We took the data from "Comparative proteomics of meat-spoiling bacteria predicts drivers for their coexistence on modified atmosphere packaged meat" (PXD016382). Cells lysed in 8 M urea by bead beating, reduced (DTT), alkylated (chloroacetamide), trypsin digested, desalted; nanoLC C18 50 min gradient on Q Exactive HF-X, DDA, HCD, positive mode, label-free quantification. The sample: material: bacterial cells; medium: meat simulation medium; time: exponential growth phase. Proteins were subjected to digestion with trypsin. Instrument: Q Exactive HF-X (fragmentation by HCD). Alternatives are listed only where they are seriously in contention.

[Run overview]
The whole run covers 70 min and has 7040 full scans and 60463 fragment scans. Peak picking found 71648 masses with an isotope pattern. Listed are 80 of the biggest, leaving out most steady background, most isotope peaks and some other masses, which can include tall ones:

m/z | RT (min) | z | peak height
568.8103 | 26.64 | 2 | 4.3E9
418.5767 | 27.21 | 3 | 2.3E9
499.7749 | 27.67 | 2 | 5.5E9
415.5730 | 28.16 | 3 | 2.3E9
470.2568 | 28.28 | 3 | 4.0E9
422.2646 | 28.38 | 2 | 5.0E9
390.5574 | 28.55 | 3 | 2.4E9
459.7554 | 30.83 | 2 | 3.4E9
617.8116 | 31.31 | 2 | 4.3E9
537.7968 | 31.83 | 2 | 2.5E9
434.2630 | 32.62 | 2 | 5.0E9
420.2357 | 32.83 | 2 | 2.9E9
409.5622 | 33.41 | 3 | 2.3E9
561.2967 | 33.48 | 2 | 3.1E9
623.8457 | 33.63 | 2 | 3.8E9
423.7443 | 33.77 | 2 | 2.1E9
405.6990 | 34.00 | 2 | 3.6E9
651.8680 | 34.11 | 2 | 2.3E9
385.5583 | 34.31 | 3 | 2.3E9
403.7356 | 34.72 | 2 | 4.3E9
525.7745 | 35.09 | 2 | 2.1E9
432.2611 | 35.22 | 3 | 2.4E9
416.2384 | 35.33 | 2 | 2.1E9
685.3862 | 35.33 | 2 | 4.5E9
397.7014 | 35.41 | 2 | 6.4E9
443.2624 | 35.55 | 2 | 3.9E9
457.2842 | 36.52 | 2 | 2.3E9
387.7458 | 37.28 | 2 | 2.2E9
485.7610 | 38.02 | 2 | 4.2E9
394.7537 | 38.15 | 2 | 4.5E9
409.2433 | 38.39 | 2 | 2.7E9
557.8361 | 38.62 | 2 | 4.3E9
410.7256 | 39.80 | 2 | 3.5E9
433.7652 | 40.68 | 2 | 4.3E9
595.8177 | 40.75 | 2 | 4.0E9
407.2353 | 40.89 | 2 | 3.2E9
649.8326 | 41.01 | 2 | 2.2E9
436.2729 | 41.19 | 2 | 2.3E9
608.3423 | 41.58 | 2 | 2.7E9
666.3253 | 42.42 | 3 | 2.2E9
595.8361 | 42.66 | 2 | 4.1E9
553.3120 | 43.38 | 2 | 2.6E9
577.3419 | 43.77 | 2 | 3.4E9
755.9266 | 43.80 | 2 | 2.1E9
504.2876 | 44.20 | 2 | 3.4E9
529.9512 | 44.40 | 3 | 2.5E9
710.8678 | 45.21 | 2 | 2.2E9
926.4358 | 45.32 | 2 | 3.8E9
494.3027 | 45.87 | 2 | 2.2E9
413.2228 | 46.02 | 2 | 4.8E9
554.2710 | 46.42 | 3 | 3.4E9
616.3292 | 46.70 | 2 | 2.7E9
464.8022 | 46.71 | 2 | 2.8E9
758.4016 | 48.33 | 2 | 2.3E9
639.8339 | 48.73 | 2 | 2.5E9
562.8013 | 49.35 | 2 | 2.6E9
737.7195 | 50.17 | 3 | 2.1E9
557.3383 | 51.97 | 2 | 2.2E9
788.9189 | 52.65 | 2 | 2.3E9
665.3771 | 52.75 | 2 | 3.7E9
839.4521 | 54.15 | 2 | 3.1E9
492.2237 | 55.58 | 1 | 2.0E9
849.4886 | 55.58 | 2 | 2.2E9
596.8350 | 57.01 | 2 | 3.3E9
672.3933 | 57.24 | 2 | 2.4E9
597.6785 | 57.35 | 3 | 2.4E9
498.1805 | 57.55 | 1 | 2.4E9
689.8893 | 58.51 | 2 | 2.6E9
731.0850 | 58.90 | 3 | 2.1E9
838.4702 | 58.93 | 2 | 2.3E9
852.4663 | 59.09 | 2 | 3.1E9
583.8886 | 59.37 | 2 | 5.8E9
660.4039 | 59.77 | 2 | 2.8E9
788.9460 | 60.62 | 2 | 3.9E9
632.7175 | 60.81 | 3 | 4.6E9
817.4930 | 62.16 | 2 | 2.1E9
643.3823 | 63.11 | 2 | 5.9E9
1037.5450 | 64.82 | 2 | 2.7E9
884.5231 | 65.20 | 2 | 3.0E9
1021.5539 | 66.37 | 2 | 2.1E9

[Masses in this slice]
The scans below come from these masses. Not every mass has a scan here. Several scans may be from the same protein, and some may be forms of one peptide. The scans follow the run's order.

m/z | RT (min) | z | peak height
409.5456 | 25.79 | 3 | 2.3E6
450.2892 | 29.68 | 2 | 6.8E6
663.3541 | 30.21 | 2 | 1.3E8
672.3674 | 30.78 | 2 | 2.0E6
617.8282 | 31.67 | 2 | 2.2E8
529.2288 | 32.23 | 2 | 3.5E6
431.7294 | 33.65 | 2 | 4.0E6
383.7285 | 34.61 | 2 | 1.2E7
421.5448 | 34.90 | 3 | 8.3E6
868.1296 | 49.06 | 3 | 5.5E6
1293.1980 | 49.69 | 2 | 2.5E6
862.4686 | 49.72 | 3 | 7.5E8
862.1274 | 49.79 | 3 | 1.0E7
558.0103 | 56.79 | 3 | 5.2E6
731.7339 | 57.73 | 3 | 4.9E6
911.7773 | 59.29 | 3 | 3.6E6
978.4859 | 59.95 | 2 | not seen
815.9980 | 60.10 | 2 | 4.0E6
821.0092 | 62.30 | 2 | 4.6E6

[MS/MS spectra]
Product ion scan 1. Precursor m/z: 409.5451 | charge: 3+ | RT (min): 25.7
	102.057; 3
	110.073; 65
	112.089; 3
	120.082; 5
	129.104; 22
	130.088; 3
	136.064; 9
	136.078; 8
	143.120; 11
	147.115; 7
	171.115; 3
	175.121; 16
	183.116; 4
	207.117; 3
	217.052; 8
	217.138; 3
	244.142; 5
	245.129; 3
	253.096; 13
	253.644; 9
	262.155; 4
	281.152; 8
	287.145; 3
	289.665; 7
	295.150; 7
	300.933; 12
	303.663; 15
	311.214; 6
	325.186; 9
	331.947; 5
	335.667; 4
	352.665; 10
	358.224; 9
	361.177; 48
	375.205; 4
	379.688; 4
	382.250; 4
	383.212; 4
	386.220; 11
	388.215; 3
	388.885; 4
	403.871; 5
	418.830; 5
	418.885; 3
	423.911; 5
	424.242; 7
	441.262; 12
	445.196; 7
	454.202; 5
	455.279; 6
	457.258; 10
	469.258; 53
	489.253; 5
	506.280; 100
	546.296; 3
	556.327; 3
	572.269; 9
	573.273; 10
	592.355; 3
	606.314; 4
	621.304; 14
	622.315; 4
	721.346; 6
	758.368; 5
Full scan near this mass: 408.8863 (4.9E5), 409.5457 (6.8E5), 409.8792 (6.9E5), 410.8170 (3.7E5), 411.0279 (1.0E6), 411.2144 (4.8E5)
Proposed sequence: RSPQHDPFSR
Posterior probability: 99%
Runners-up: none
Protein: tRNA pseudouridine synthase A (truA, A0A2X0RTB3)
Assigned peaks:
y1: 175.121
y2: 262.155
y4: 506.280
y4 2+: 253.644
y5: 621.304
y6: 758.368
y6 2+: 379.688
b2: 244.142
b4: 469.258
b5: 606.314
b5 2+: 303.663
b6: 721.346
b6 2+: 361.177
y2-NH3: 245.129
y4-NH3: 489.253
b5-NH3 2+: 295.150
b6-NH3 2+: 352.665
a4: 441.262
precursor-NH3 3+: 403.871
int(HD): 253.096
imm H: 110.073
imm R-NH3: 112.089
imm F: 120.082

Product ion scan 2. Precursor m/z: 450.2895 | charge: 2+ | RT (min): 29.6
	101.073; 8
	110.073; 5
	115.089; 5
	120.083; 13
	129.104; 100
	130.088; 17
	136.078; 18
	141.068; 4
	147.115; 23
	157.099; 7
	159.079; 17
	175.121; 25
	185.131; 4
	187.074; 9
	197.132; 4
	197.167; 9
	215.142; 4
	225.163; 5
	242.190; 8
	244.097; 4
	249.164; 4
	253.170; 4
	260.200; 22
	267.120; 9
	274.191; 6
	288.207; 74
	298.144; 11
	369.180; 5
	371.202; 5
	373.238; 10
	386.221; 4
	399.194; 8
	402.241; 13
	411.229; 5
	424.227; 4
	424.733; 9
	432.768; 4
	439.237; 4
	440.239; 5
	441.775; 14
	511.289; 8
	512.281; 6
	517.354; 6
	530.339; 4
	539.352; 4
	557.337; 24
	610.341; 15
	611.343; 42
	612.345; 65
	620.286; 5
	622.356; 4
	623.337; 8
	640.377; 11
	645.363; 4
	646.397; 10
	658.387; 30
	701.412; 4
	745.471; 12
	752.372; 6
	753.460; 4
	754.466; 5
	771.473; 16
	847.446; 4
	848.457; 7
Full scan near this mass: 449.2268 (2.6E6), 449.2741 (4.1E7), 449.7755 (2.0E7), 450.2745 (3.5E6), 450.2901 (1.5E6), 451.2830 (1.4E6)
Proposed sequence: KLTPAEIK
Posterior probability: 99%
Runners-up: none
Protein: tRNA pseudouridine synthase A (truA, A0A2X0RTB3)
Assigned peaks:
y1: 147.115
y2: 260.200
y5: 557.337
y6: 658.387
y7: 771.473
b2: 242.190
b6: 640.377
b7: 753.460
y1-H2O: 129.104
y1-NH3: 130.088
b2-NH3: 225.163
precursor-NH3 2+: 441.775
int(PAE): 298.144
int(TPAE): 399.194
int(PAEI): 411.229

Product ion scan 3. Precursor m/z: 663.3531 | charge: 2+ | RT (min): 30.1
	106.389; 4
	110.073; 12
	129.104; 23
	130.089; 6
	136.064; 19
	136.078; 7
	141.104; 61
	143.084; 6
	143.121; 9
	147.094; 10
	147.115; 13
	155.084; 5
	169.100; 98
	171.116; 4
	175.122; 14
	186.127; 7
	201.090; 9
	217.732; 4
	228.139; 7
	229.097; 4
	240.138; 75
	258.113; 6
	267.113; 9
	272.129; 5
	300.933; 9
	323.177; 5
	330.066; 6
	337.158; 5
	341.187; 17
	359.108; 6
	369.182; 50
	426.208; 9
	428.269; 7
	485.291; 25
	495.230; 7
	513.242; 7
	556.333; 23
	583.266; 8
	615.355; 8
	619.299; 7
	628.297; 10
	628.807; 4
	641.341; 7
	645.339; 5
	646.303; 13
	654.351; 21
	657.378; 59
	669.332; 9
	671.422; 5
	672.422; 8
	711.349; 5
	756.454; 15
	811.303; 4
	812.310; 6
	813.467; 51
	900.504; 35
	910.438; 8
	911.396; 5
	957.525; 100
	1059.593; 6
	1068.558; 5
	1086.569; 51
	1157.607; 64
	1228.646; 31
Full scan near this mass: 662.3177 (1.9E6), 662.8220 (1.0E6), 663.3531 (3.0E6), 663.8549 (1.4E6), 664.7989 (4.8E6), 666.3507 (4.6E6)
Proposed sequence: PAAEGSGVTAGGPVR
Posterior probability: 99%
Runners-up: none
Protein: Small ribosomal subunit protein uS5 (rpsE, A0A1D2L5F4)
Assigned peaks:
y1: 175.122
y4: 428.269
y5: 485.291
y6: 556.333
y7: 657.378
y8: 756.454
y9: 813.467
y10: 900.504
y11: 957.525
y12: 1086.569
y13: 1157.607
y14: 1228.646
b2: 169.100
b3: 240.138
b4: 369.182
b5: 426.208
b6: 513.242
b8: 669.332
y12-H2O: 1068.558
b6-H2O: 495.230
a2: 141.104
a4: 341.187
precursor-H2O 2+: 654.351
int(AA): 143.084
int(GP): 155.084
int(AE): 201.090
int(AEG): 258.113
int(AAE): 272.129

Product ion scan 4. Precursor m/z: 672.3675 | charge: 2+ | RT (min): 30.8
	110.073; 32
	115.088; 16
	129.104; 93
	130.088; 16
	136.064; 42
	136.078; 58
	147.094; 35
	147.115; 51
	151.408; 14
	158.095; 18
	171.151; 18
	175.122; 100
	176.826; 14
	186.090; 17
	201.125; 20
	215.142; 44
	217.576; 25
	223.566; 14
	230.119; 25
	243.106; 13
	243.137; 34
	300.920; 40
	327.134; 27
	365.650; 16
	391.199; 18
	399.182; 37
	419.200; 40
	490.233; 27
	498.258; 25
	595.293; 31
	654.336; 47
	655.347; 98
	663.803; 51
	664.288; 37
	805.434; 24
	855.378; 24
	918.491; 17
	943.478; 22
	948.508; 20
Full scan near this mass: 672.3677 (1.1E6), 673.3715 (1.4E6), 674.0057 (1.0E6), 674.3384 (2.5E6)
Proposed sequence: unassigned

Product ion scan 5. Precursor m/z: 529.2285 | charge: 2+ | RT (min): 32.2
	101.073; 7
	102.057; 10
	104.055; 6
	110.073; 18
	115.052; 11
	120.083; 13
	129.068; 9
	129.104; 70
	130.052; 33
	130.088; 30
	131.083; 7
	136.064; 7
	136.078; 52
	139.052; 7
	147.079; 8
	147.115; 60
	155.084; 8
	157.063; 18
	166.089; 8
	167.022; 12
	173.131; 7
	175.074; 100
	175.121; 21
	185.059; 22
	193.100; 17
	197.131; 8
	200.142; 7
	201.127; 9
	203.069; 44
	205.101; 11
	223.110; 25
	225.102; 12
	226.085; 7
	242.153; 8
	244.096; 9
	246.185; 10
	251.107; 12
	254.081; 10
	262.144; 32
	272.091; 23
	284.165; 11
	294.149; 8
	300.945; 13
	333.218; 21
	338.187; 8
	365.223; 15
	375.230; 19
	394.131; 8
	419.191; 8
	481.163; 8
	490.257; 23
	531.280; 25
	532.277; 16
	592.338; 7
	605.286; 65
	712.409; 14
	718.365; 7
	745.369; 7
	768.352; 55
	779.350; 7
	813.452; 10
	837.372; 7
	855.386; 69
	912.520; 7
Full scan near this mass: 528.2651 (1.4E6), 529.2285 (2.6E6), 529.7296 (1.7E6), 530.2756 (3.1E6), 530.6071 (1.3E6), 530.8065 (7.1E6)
Proposed sequence: DSSYDDLDK
Posterior probability: 99%
Runners-up: none
Protein: Elongation factor 3 (CNY62_12545, A0A1D2LU15)
Assigned peaks:
y1: 147.115
y2: 262.144
y3: 375.230
y4: 490.257
y5: 605.286
y6: 768.352
y7: 855.386
b2: 203.069
y1-H2O: 129.104
y1-NH3: 130.088
y7-H2O: 837.372
y7-H2O 2+: 419.191
b2-H2O: 185.059
b3-H2O: 272.091
a2: 175.074
int(SY-CO): 223.110
int(SY): 251.107
int(YDD): 394.131
int(SYDD): 481.163
imm Y: 136.078

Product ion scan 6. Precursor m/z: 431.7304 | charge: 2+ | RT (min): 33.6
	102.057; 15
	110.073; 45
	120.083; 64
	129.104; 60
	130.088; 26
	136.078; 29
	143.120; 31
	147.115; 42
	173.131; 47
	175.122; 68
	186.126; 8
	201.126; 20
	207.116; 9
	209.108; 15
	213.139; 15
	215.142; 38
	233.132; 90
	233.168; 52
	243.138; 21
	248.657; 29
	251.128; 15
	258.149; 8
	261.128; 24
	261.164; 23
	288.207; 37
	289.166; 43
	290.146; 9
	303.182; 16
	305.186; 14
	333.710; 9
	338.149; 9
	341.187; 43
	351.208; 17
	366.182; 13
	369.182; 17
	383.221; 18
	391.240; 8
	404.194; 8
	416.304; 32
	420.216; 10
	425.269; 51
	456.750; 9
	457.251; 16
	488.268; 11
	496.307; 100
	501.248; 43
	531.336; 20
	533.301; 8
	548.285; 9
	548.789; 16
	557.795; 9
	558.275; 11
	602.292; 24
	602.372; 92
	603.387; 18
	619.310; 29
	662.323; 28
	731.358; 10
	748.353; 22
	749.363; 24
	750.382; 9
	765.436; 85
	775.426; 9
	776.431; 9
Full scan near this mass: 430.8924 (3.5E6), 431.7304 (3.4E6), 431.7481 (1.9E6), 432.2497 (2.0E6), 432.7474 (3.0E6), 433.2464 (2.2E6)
Proposed sequence: LFTPDNR
Posterior probability: 99%
Runners-up: none
Protein: Elongation factor 3 (CNY62_12545, A0A1D2LU15)
Assigned peaks:
y1: 175.122
y2: 289.166
y3: 404.194
y4: 501.248
y4 2+: 251.128
y5: 602.292
y6: 749.363
b2: 261.164
y6-H2O: 731.358
y6-H2O 2+: 366.182
a2: 233.168
imm F: 120.083

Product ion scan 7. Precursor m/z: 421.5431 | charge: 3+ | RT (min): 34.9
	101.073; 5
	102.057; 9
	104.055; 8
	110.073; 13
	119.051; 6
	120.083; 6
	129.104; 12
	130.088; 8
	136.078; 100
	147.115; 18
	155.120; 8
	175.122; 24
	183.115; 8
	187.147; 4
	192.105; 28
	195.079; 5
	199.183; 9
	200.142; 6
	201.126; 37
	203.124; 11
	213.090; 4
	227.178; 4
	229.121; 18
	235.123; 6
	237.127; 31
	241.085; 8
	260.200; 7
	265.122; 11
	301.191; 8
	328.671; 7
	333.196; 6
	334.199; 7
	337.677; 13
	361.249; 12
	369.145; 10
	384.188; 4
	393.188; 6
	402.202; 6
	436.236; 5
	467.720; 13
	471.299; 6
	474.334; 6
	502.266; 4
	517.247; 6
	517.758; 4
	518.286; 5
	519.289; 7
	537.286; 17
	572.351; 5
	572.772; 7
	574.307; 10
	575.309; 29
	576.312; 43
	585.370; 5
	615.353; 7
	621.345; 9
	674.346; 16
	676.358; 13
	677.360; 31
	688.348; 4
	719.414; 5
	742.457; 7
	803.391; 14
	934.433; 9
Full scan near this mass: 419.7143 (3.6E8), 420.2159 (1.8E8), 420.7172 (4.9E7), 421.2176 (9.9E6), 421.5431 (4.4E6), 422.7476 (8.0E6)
Proposed sequence: VEVMEHTNFR via the M+1 peak
Posterior probability: 90%
Runners-up: none
Protein: Putative 2'-O-ribose RNA methyltransferase (yqxC, A0A1D2JWQ7)
Assigned peaks:
y1: 175.122
y3: 436.236
y4: 537.286
y5: 674.346
y5 2+: 337.677
y6: 803.391
y6 2+: 402.202
y7: 934.433
y7 2+: 467.720
b2: 229.121
y5-H2O 2+: 328.671
y9-H2O 2+: 572.772
a2: 201.126
imm E: 102.057
imm M: 104.055
imm H: 110.073
imm F: 120.083

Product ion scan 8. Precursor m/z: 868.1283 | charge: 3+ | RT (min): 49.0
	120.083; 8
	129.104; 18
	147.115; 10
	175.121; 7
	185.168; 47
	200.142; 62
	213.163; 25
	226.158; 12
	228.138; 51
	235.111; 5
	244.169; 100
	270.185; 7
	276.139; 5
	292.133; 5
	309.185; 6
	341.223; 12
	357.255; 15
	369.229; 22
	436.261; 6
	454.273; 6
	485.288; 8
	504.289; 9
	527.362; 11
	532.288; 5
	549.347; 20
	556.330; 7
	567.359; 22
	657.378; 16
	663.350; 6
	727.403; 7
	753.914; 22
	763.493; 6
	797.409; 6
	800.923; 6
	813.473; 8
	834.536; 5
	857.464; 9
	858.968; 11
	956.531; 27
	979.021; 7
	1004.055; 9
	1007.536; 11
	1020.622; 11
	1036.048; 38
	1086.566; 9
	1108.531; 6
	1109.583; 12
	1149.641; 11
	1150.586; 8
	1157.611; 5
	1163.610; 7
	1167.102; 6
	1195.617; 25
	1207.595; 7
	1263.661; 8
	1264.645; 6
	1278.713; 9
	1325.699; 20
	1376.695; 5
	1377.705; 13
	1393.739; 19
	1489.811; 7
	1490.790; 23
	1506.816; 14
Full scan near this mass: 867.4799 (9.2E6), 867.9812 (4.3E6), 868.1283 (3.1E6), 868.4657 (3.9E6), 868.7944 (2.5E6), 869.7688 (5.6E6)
Against scan 3, the neutral mass is about 1276.67 Da heavier. Recurring here: scan 3's y1, y5, y6, y7, y9, y12 and y13.
Proposed sequence: VLGN(+0.98)FGGGSVLM(+15.99)KPAAEGSGVTAGGPVR
Posterior probability: 98%
Runners-up: none
Protein: Small ribosomal subunit protein uS5 (rpsE, A0A1D2L5F4)
Assigned peaks:
y1: 175.121
y5: 485.288
y6: 556.330
y7: 657.378
y9: 813.473
y12: 1086.566
y13: 1157.611
y15: 1325.699
y15 2+: 663.350
y16 2+: 727.403
y17 2+: 800.923
y18 2+: 857.464
y21 2+: 979.021
y22 2+: 1007.536
y23 2+: 1036.048
y24 2+: 1109.583
y25 2+: 1167.102
y26 2+: 1195.617
y26 3+: 797.409
b2: 213.163
b3: 270.185
b5: 532.288
y23-CH4SO 2+: 1004.055
y26-CH4SO 2+: 1163.610
a2: 185.168
a5: 504.289
imm F: 120.083

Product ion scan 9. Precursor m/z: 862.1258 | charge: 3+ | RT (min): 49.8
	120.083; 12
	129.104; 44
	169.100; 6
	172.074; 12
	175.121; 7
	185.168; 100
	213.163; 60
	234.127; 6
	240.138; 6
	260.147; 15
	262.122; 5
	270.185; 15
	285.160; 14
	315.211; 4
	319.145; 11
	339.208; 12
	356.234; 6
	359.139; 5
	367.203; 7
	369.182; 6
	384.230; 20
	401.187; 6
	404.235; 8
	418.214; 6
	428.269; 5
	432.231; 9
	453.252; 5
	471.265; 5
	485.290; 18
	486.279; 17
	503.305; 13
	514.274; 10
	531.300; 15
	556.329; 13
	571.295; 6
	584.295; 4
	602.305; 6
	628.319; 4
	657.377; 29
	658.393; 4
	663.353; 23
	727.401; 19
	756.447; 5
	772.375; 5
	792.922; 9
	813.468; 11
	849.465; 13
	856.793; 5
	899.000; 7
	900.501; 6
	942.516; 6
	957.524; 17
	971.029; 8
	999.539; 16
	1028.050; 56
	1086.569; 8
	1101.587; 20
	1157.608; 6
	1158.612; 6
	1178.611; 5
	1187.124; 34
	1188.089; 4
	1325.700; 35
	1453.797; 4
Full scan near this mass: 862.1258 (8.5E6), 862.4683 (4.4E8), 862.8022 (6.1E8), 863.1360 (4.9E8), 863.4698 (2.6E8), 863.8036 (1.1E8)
Proposed sequence: none found

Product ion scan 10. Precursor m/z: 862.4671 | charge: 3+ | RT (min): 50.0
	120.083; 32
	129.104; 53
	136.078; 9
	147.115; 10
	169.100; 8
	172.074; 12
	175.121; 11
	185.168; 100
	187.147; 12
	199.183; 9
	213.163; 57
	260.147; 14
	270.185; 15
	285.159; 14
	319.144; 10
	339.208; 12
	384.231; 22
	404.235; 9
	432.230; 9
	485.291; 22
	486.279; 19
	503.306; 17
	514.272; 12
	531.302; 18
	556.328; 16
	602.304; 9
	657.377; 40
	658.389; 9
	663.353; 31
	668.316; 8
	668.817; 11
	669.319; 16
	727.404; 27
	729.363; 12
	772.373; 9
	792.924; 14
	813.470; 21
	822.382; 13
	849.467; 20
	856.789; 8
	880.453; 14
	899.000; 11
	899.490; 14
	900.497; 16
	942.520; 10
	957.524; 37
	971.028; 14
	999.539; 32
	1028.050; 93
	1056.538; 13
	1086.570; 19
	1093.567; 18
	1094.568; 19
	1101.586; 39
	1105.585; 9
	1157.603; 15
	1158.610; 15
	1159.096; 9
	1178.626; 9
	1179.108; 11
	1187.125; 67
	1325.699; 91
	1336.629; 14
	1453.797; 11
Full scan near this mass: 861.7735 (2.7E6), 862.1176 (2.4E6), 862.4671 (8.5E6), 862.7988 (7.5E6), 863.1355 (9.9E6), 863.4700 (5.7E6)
Compared with scan 3, the neutral mass is about 1259.69 Da heavier. Shared peaks include that scan's y5, y6, y7, y9, y10, y11, y12 and y13.
Proposed sequence: VLGNFGGGSVLMKPAAEGSGVTAGGPVR
Posterior probability: 99%
Runners-up: none
Protein: Small ribosomal subunit protein uS5 (rpsE, A0A1D2L5F4)
Assigned peaks:
y1: 175.121
y5: 485.291
y6: 556.328
y7: 657.377
y9: 813.470
y10: 900.497
y11: 957.524
y12: 1086.570
y13: 1157.603
y15: 1325.699
y15 2+: 663.353
y16: 1453.797
y16 2+: 727.404
y17 2+: 792.924
y18 2+: 849.467
y19 2+: 899.000
y20 2+: 942.520
y21 2+: 971.028
y22 2+: 999.539
y23 2+: 1028.050
y24 2+: 1101.586
y25 2+: 1158.610
y26 2+: 1187.125
b2: 213.163
b3: 270.185
b4: 384.231
b5: 531.302
b5-NH3: 514.272
b9-NH3: 772.373
a2: 185.168
a5: 503.306
precursor-NH3 3+: 856.789
int(PA): 169.100
int(GN): 172.074
int(MK): 260.147
int(LGN): 285.159
int(GNF): 319.144
int(LGNF): 432.230
imm F: 120.083

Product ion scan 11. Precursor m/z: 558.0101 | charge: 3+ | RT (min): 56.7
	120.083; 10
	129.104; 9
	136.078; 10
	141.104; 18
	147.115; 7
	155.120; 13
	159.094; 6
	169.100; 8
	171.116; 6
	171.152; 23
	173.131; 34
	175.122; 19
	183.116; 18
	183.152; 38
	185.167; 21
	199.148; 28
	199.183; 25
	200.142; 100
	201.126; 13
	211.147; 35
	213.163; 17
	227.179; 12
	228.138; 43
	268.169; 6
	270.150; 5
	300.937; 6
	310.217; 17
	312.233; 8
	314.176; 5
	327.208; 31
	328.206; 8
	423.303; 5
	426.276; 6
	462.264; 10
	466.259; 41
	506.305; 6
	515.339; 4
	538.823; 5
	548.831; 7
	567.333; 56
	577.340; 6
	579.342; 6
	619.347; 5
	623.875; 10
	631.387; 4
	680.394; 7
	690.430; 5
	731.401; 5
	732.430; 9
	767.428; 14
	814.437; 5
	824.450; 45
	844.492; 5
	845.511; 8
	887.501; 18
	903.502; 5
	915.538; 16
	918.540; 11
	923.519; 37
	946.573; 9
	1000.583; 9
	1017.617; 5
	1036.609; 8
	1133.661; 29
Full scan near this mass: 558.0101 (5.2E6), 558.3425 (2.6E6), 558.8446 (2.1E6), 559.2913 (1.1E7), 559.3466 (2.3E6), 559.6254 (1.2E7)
Proposed sequence: NLVVLPIVGSTIPH(+57.02)R
Posterior probability: 75%
Runners-up: other [25%]
Protein: Small ribosomal subunit protein uS5 (rpsE, A0A1D2L5F4), if the peptide is right
Assigned peaks:
y1: 175.122
y3: 466.259
y4: 579.342
y5: 680.394
y6: 767.428
y7: 824.450
y8: 923.519
y8 2+: 462.264
y9: 1036.609
y10: 1133.661
y10 2+: 567.333
y11 2+: 623.875
b2: 228.138
b3: 327.208
b4: 426.276
a2: 200.142
int(VV-CO): 171.152
int(LP-CO): 183.152
int(LV-CO): 185.167
int(VV): 199.148
int(LP): 211.147
int(LV): 213.163
int(VLP): 310.217
int(LVV): 312.233
int(VLPI): 423.303

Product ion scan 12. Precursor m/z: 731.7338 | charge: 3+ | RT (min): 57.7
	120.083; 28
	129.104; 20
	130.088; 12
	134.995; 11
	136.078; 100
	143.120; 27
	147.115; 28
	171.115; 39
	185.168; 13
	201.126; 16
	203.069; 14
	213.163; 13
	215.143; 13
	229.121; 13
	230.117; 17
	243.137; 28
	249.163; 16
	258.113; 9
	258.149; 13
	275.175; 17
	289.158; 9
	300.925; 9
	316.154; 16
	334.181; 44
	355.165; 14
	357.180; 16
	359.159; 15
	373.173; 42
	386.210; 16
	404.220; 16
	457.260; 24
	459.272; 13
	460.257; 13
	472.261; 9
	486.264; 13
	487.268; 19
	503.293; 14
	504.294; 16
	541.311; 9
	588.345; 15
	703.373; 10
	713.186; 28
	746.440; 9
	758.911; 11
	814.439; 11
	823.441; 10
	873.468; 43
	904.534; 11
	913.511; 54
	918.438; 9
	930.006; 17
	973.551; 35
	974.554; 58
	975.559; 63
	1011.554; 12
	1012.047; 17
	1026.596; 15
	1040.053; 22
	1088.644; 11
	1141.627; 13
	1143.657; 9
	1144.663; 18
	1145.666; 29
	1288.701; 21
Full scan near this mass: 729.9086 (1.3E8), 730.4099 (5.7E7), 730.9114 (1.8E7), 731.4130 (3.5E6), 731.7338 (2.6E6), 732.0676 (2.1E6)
Proposed sequence: IGYLTQEVFDLPLDKSPEK via the M+1 peak
Posterior probability: 99%
Runners-up: none
Protein: Elongation factor 3 (CNY62_12545, A0A1D2LU15)
Assigned peaks:
y1: 147.115
y5: 588.345
y6: 703.373
y8: 913.511
y8 2+: 457.260
y9: 1026.596
y10: 1141.627
y11: 1288.701
y13 2+: 758.911
y15 2+: 873.468
y16 2+: 930.006
y18 2+: 1040.053
b2: 171.115
b3: 334.181
y1-H2O: 129.104
y1-NH3: 130.088
y2-H2O: 258.149
a2: 143.120
int(EV-CO): 201.126
int(LT): 215.143
int(EV): 229.121
int(TQ): 230.117
int(QE): 258.113
int(QEV): 357.180
int(TQE): 359.159
imm F: 120.083
imm Y: 136.078

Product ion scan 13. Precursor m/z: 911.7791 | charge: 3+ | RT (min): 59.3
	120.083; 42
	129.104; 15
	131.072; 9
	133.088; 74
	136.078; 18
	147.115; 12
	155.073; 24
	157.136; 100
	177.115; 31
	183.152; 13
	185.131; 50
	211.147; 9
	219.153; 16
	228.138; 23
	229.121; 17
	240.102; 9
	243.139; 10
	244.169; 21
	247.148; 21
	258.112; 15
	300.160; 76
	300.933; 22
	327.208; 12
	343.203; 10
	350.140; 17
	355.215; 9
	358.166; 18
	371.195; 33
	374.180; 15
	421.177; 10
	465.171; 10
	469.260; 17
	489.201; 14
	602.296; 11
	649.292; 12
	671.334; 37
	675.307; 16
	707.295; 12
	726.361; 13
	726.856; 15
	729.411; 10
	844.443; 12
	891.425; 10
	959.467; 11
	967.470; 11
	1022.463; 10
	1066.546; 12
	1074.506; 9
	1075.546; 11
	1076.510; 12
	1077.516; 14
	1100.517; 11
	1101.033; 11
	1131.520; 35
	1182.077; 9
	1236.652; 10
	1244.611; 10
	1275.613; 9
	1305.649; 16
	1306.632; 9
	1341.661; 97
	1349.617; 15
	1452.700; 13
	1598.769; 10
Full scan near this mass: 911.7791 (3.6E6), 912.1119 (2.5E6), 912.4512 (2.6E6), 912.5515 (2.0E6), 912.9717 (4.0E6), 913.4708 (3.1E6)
Proposed sequence: ALDAYDLEMIEQPLGDDDFINHAK
Posterior probability: 99%
Runners-up: none
Protein: o-succinylbenzoate synthase (menC, A0A291BYF5)
Assigned peaks:
y1: 147.115
y3: 355.215
y4: 469.260
y6: 729.411
y7: 844.443
y8: 959.467
y9: 1074.506
y10: 1131.520
y11: 1244.611
y12: 1341.661
y12 2+: 671.334
y14: 1598.769
y19 2+: 1100.517
y20 2+: 1182.077
b2: 185.131
b3: 300.160
b4: 371.195
b6: 649.292
b8: 891.425
b9: 1022.463
y1-H2O: 129.104
y13-NH3: 1452.700
y13-H2O 2+: 726.361
y13-NH3 2+: 726.856
a2: 157.136
a4: 343.203
int(PL-CO): 183.152
int(PL): 211.147
int(IN): 228.138
int(LD): 229.121
int(EQ-H2O): 240.102
int(LE): 243.139
int(EQ): 258.112
int(DAY): 350.140
int(DLE): 358.166
int(LEM): 374.180
int(DAYD): 465.171
imm F: 120.083
imm Y: 136.078

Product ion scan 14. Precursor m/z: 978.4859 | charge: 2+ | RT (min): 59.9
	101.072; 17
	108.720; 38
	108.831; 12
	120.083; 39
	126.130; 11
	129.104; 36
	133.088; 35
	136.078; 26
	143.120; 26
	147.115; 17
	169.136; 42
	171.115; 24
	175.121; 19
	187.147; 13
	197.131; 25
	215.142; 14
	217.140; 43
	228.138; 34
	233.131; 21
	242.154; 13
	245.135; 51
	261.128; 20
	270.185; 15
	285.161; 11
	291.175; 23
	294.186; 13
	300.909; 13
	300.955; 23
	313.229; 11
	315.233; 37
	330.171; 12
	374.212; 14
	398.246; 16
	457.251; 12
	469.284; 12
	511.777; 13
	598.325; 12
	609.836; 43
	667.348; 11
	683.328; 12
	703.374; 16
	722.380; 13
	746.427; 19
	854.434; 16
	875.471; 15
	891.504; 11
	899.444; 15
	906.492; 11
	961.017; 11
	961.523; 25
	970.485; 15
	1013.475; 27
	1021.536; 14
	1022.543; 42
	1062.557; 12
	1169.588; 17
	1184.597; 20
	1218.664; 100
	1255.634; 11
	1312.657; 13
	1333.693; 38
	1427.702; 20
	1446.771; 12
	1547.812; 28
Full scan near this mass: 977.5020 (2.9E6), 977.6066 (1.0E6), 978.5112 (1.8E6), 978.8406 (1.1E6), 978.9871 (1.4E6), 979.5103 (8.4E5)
Proposed sequence: LMVDANGAYDLADVDVFK
Posterior probability: 99%
Runners-up: none
Protein: o-succinylbenzoate synthase (menC, A0A291BYF5)
Assigned peaks:
y1: 147.115
y2: 294.186
y6: 722.380
y8: 906.492
y9: 1021.536
y10: 1184.597
y11: 1255.634
y12: 1312.657
b2: 245.135
y1-H2O: 129.104
b7-H2O: 683.328
a2: 217.140
imm F: 120.083
imm Y: 136.078

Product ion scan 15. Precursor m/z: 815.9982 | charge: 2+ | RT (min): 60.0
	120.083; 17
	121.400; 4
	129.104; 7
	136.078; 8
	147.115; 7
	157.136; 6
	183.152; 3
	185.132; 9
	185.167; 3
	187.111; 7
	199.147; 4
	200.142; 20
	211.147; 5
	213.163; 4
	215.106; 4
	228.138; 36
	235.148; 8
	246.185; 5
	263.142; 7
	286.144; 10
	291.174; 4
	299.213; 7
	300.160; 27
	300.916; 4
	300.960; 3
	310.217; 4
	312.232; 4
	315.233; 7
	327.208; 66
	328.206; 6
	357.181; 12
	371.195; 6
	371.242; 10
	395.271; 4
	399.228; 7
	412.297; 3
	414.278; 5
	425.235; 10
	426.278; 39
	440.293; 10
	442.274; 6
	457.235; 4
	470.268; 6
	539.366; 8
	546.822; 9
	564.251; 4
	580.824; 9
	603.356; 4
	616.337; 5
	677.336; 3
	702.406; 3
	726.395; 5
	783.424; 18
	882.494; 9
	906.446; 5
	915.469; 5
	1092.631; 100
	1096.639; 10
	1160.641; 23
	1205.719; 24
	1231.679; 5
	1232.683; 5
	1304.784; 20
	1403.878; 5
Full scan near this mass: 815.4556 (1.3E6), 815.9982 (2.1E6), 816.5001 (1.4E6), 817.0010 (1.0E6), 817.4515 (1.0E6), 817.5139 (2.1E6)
Proposed sequence: NLVVLPIVGSTIPH(+15.99)R
Posterior probability: 55%
Runners-up: NLVVLPIVGSTIP(+15.99)HR [20%]; other [25%]
Protein: Small ribosomal subunit protein uS5 (rpsE, A0A1D2L5F4), if the peptide is right
Assigned peaks for the leading candidate:
y3: 425.235
y6: 726.395
y7: 783.424
y8: 882.494
y10: 1092.631
y10 2+: 546.822
y11: 1205.719
y12: 1304.784
b2: 228.138
b3: 327.208
b4: 426.278
b5: 539.366
a2: 200.142
a3: 299.213
int(LP-CO): 183.152
int(LV-CO): 185.167
int(VV): 199.147
int(LP): 211.147
int(LV): 213.163
int(VLP): 310.217
int(LVV): 312.232
int(STIP): 399.228

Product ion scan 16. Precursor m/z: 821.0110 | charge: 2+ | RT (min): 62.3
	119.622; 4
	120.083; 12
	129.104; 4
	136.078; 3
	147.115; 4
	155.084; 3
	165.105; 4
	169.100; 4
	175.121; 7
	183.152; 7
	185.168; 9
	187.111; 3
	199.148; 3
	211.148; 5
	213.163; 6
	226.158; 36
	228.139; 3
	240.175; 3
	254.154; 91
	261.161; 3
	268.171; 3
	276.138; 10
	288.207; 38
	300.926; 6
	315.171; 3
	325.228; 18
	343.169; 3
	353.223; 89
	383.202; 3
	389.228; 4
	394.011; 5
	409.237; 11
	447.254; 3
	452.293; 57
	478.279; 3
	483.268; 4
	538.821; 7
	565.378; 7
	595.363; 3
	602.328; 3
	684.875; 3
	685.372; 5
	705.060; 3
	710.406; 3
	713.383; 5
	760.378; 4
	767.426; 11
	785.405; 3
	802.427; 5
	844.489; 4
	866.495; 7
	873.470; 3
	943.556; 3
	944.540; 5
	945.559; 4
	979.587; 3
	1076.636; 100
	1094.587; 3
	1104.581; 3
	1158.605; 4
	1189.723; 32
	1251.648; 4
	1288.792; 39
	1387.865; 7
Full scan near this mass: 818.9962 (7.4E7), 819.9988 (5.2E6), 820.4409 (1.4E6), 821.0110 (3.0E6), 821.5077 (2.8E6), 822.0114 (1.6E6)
Proposed sequence: (+26.02)-NLVVLPIVGSTIPHR
Posterior probability: 85%
Runners-up: other [15%]
Protein: Small ribosomal subunit protein uS5 (rpsE, A0A1D2L5F4)
Assigned peaks:
y1: 175.121
y3: 409.237
y6: 710.406
y7: 767.426
y8: 866.495
y9: 979.587
y10: 1076.636
y10 2+: 538.821
y11: 1189.723
y11 2+: 595.363
y12: 1288.792
y13: 1387.865
b2: 254.154
b3: 353.223
b4: 452.293
b5: 565.378
a2: 226.158
a3: 325.228
int(LP-CO): 183.152
int(LV-CO): 185.168
int(VV): 199.148
int(LP): 211.148
int(LV): 213.163

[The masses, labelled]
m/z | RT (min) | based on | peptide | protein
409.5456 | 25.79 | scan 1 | RSPQHDPFSR | truA
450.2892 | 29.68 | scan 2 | KLTPAEIK | truA
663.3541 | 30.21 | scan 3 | PAAEGSGVTAGGPVR | rpsE
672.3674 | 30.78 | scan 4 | no label | -
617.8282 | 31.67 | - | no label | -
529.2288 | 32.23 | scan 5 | DSSYDDLDK | Elongation factor 3 (A0A1D2LU15)
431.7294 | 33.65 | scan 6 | LFTPDNR | Elongation factor 3 (A0A1D2LU15)
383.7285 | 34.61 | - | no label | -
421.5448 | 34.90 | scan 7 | VEVMEHTNFR via the M+1 peak | yqxC
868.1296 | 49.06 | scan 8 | VLGN(+0.98)FGGGSVLM(+15.99)KPAAEGSGVTAGGPVR | rpsE
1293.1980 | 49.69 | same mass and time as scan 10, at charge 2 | VLGNFGGGSVLMKPAAEGSGVTAGGPVR | rpsE
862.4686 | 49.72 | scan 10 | VLGNFGGGSVLMKPAAEGSGVTAGGPVR | rpsE
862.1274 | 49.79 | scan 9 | no label | -
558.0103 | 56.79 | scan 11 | NLVVLPIVGSTIPH(+57.02)R (uncertain) | rpsE, if the peptide is right
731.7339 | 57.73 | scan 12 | IGYLTQEVFDLPLDKSPEK via the M+1 peak | Elongation factor 3 (A0A1D2LU15)
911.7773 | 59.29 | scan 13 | ALDAYDLEMIEQPLGDDDFINHAK | menC
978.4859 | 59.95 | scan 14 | LMVDANGAYDLADVDVFK | menC
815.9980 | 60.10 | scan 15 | NLVVLPIVGSTIPH(+15.99)R (uncertain) | rpsE, if the peptide is right
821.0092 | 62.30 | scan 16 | (+26.02)-NLVVLPIVGSTIPHR | rpsE

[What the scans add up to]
- Scans 1 and 2: 2 peptides of tRNA pseudouridine synthase A (truA, A0A2X0RTB3). These scans cover residues 117-126 and 211-218 of its 252 residues.
- Scans 3, 8, 10 and 16: 3 peptides of Small ribosomal subunit protein uS5 (rpsE, A0A1D2L5F4). These scans cover residues 71-113 of its 167 residues. Scans 11 and 15 may belong here too.
- Scans 5, 6 and 12: 3 peptides of Elongation factor 3 (CNY62_12545, A0A1D2LU15). These scans cover residues 358-383 and 522-530 of its 543 residues.
- Scans 13 and 14: 2 peptides of o-succinylbenzoate synthase (menC, A0A291BYF5). These scans cover residues 186-227 of its 368 residues.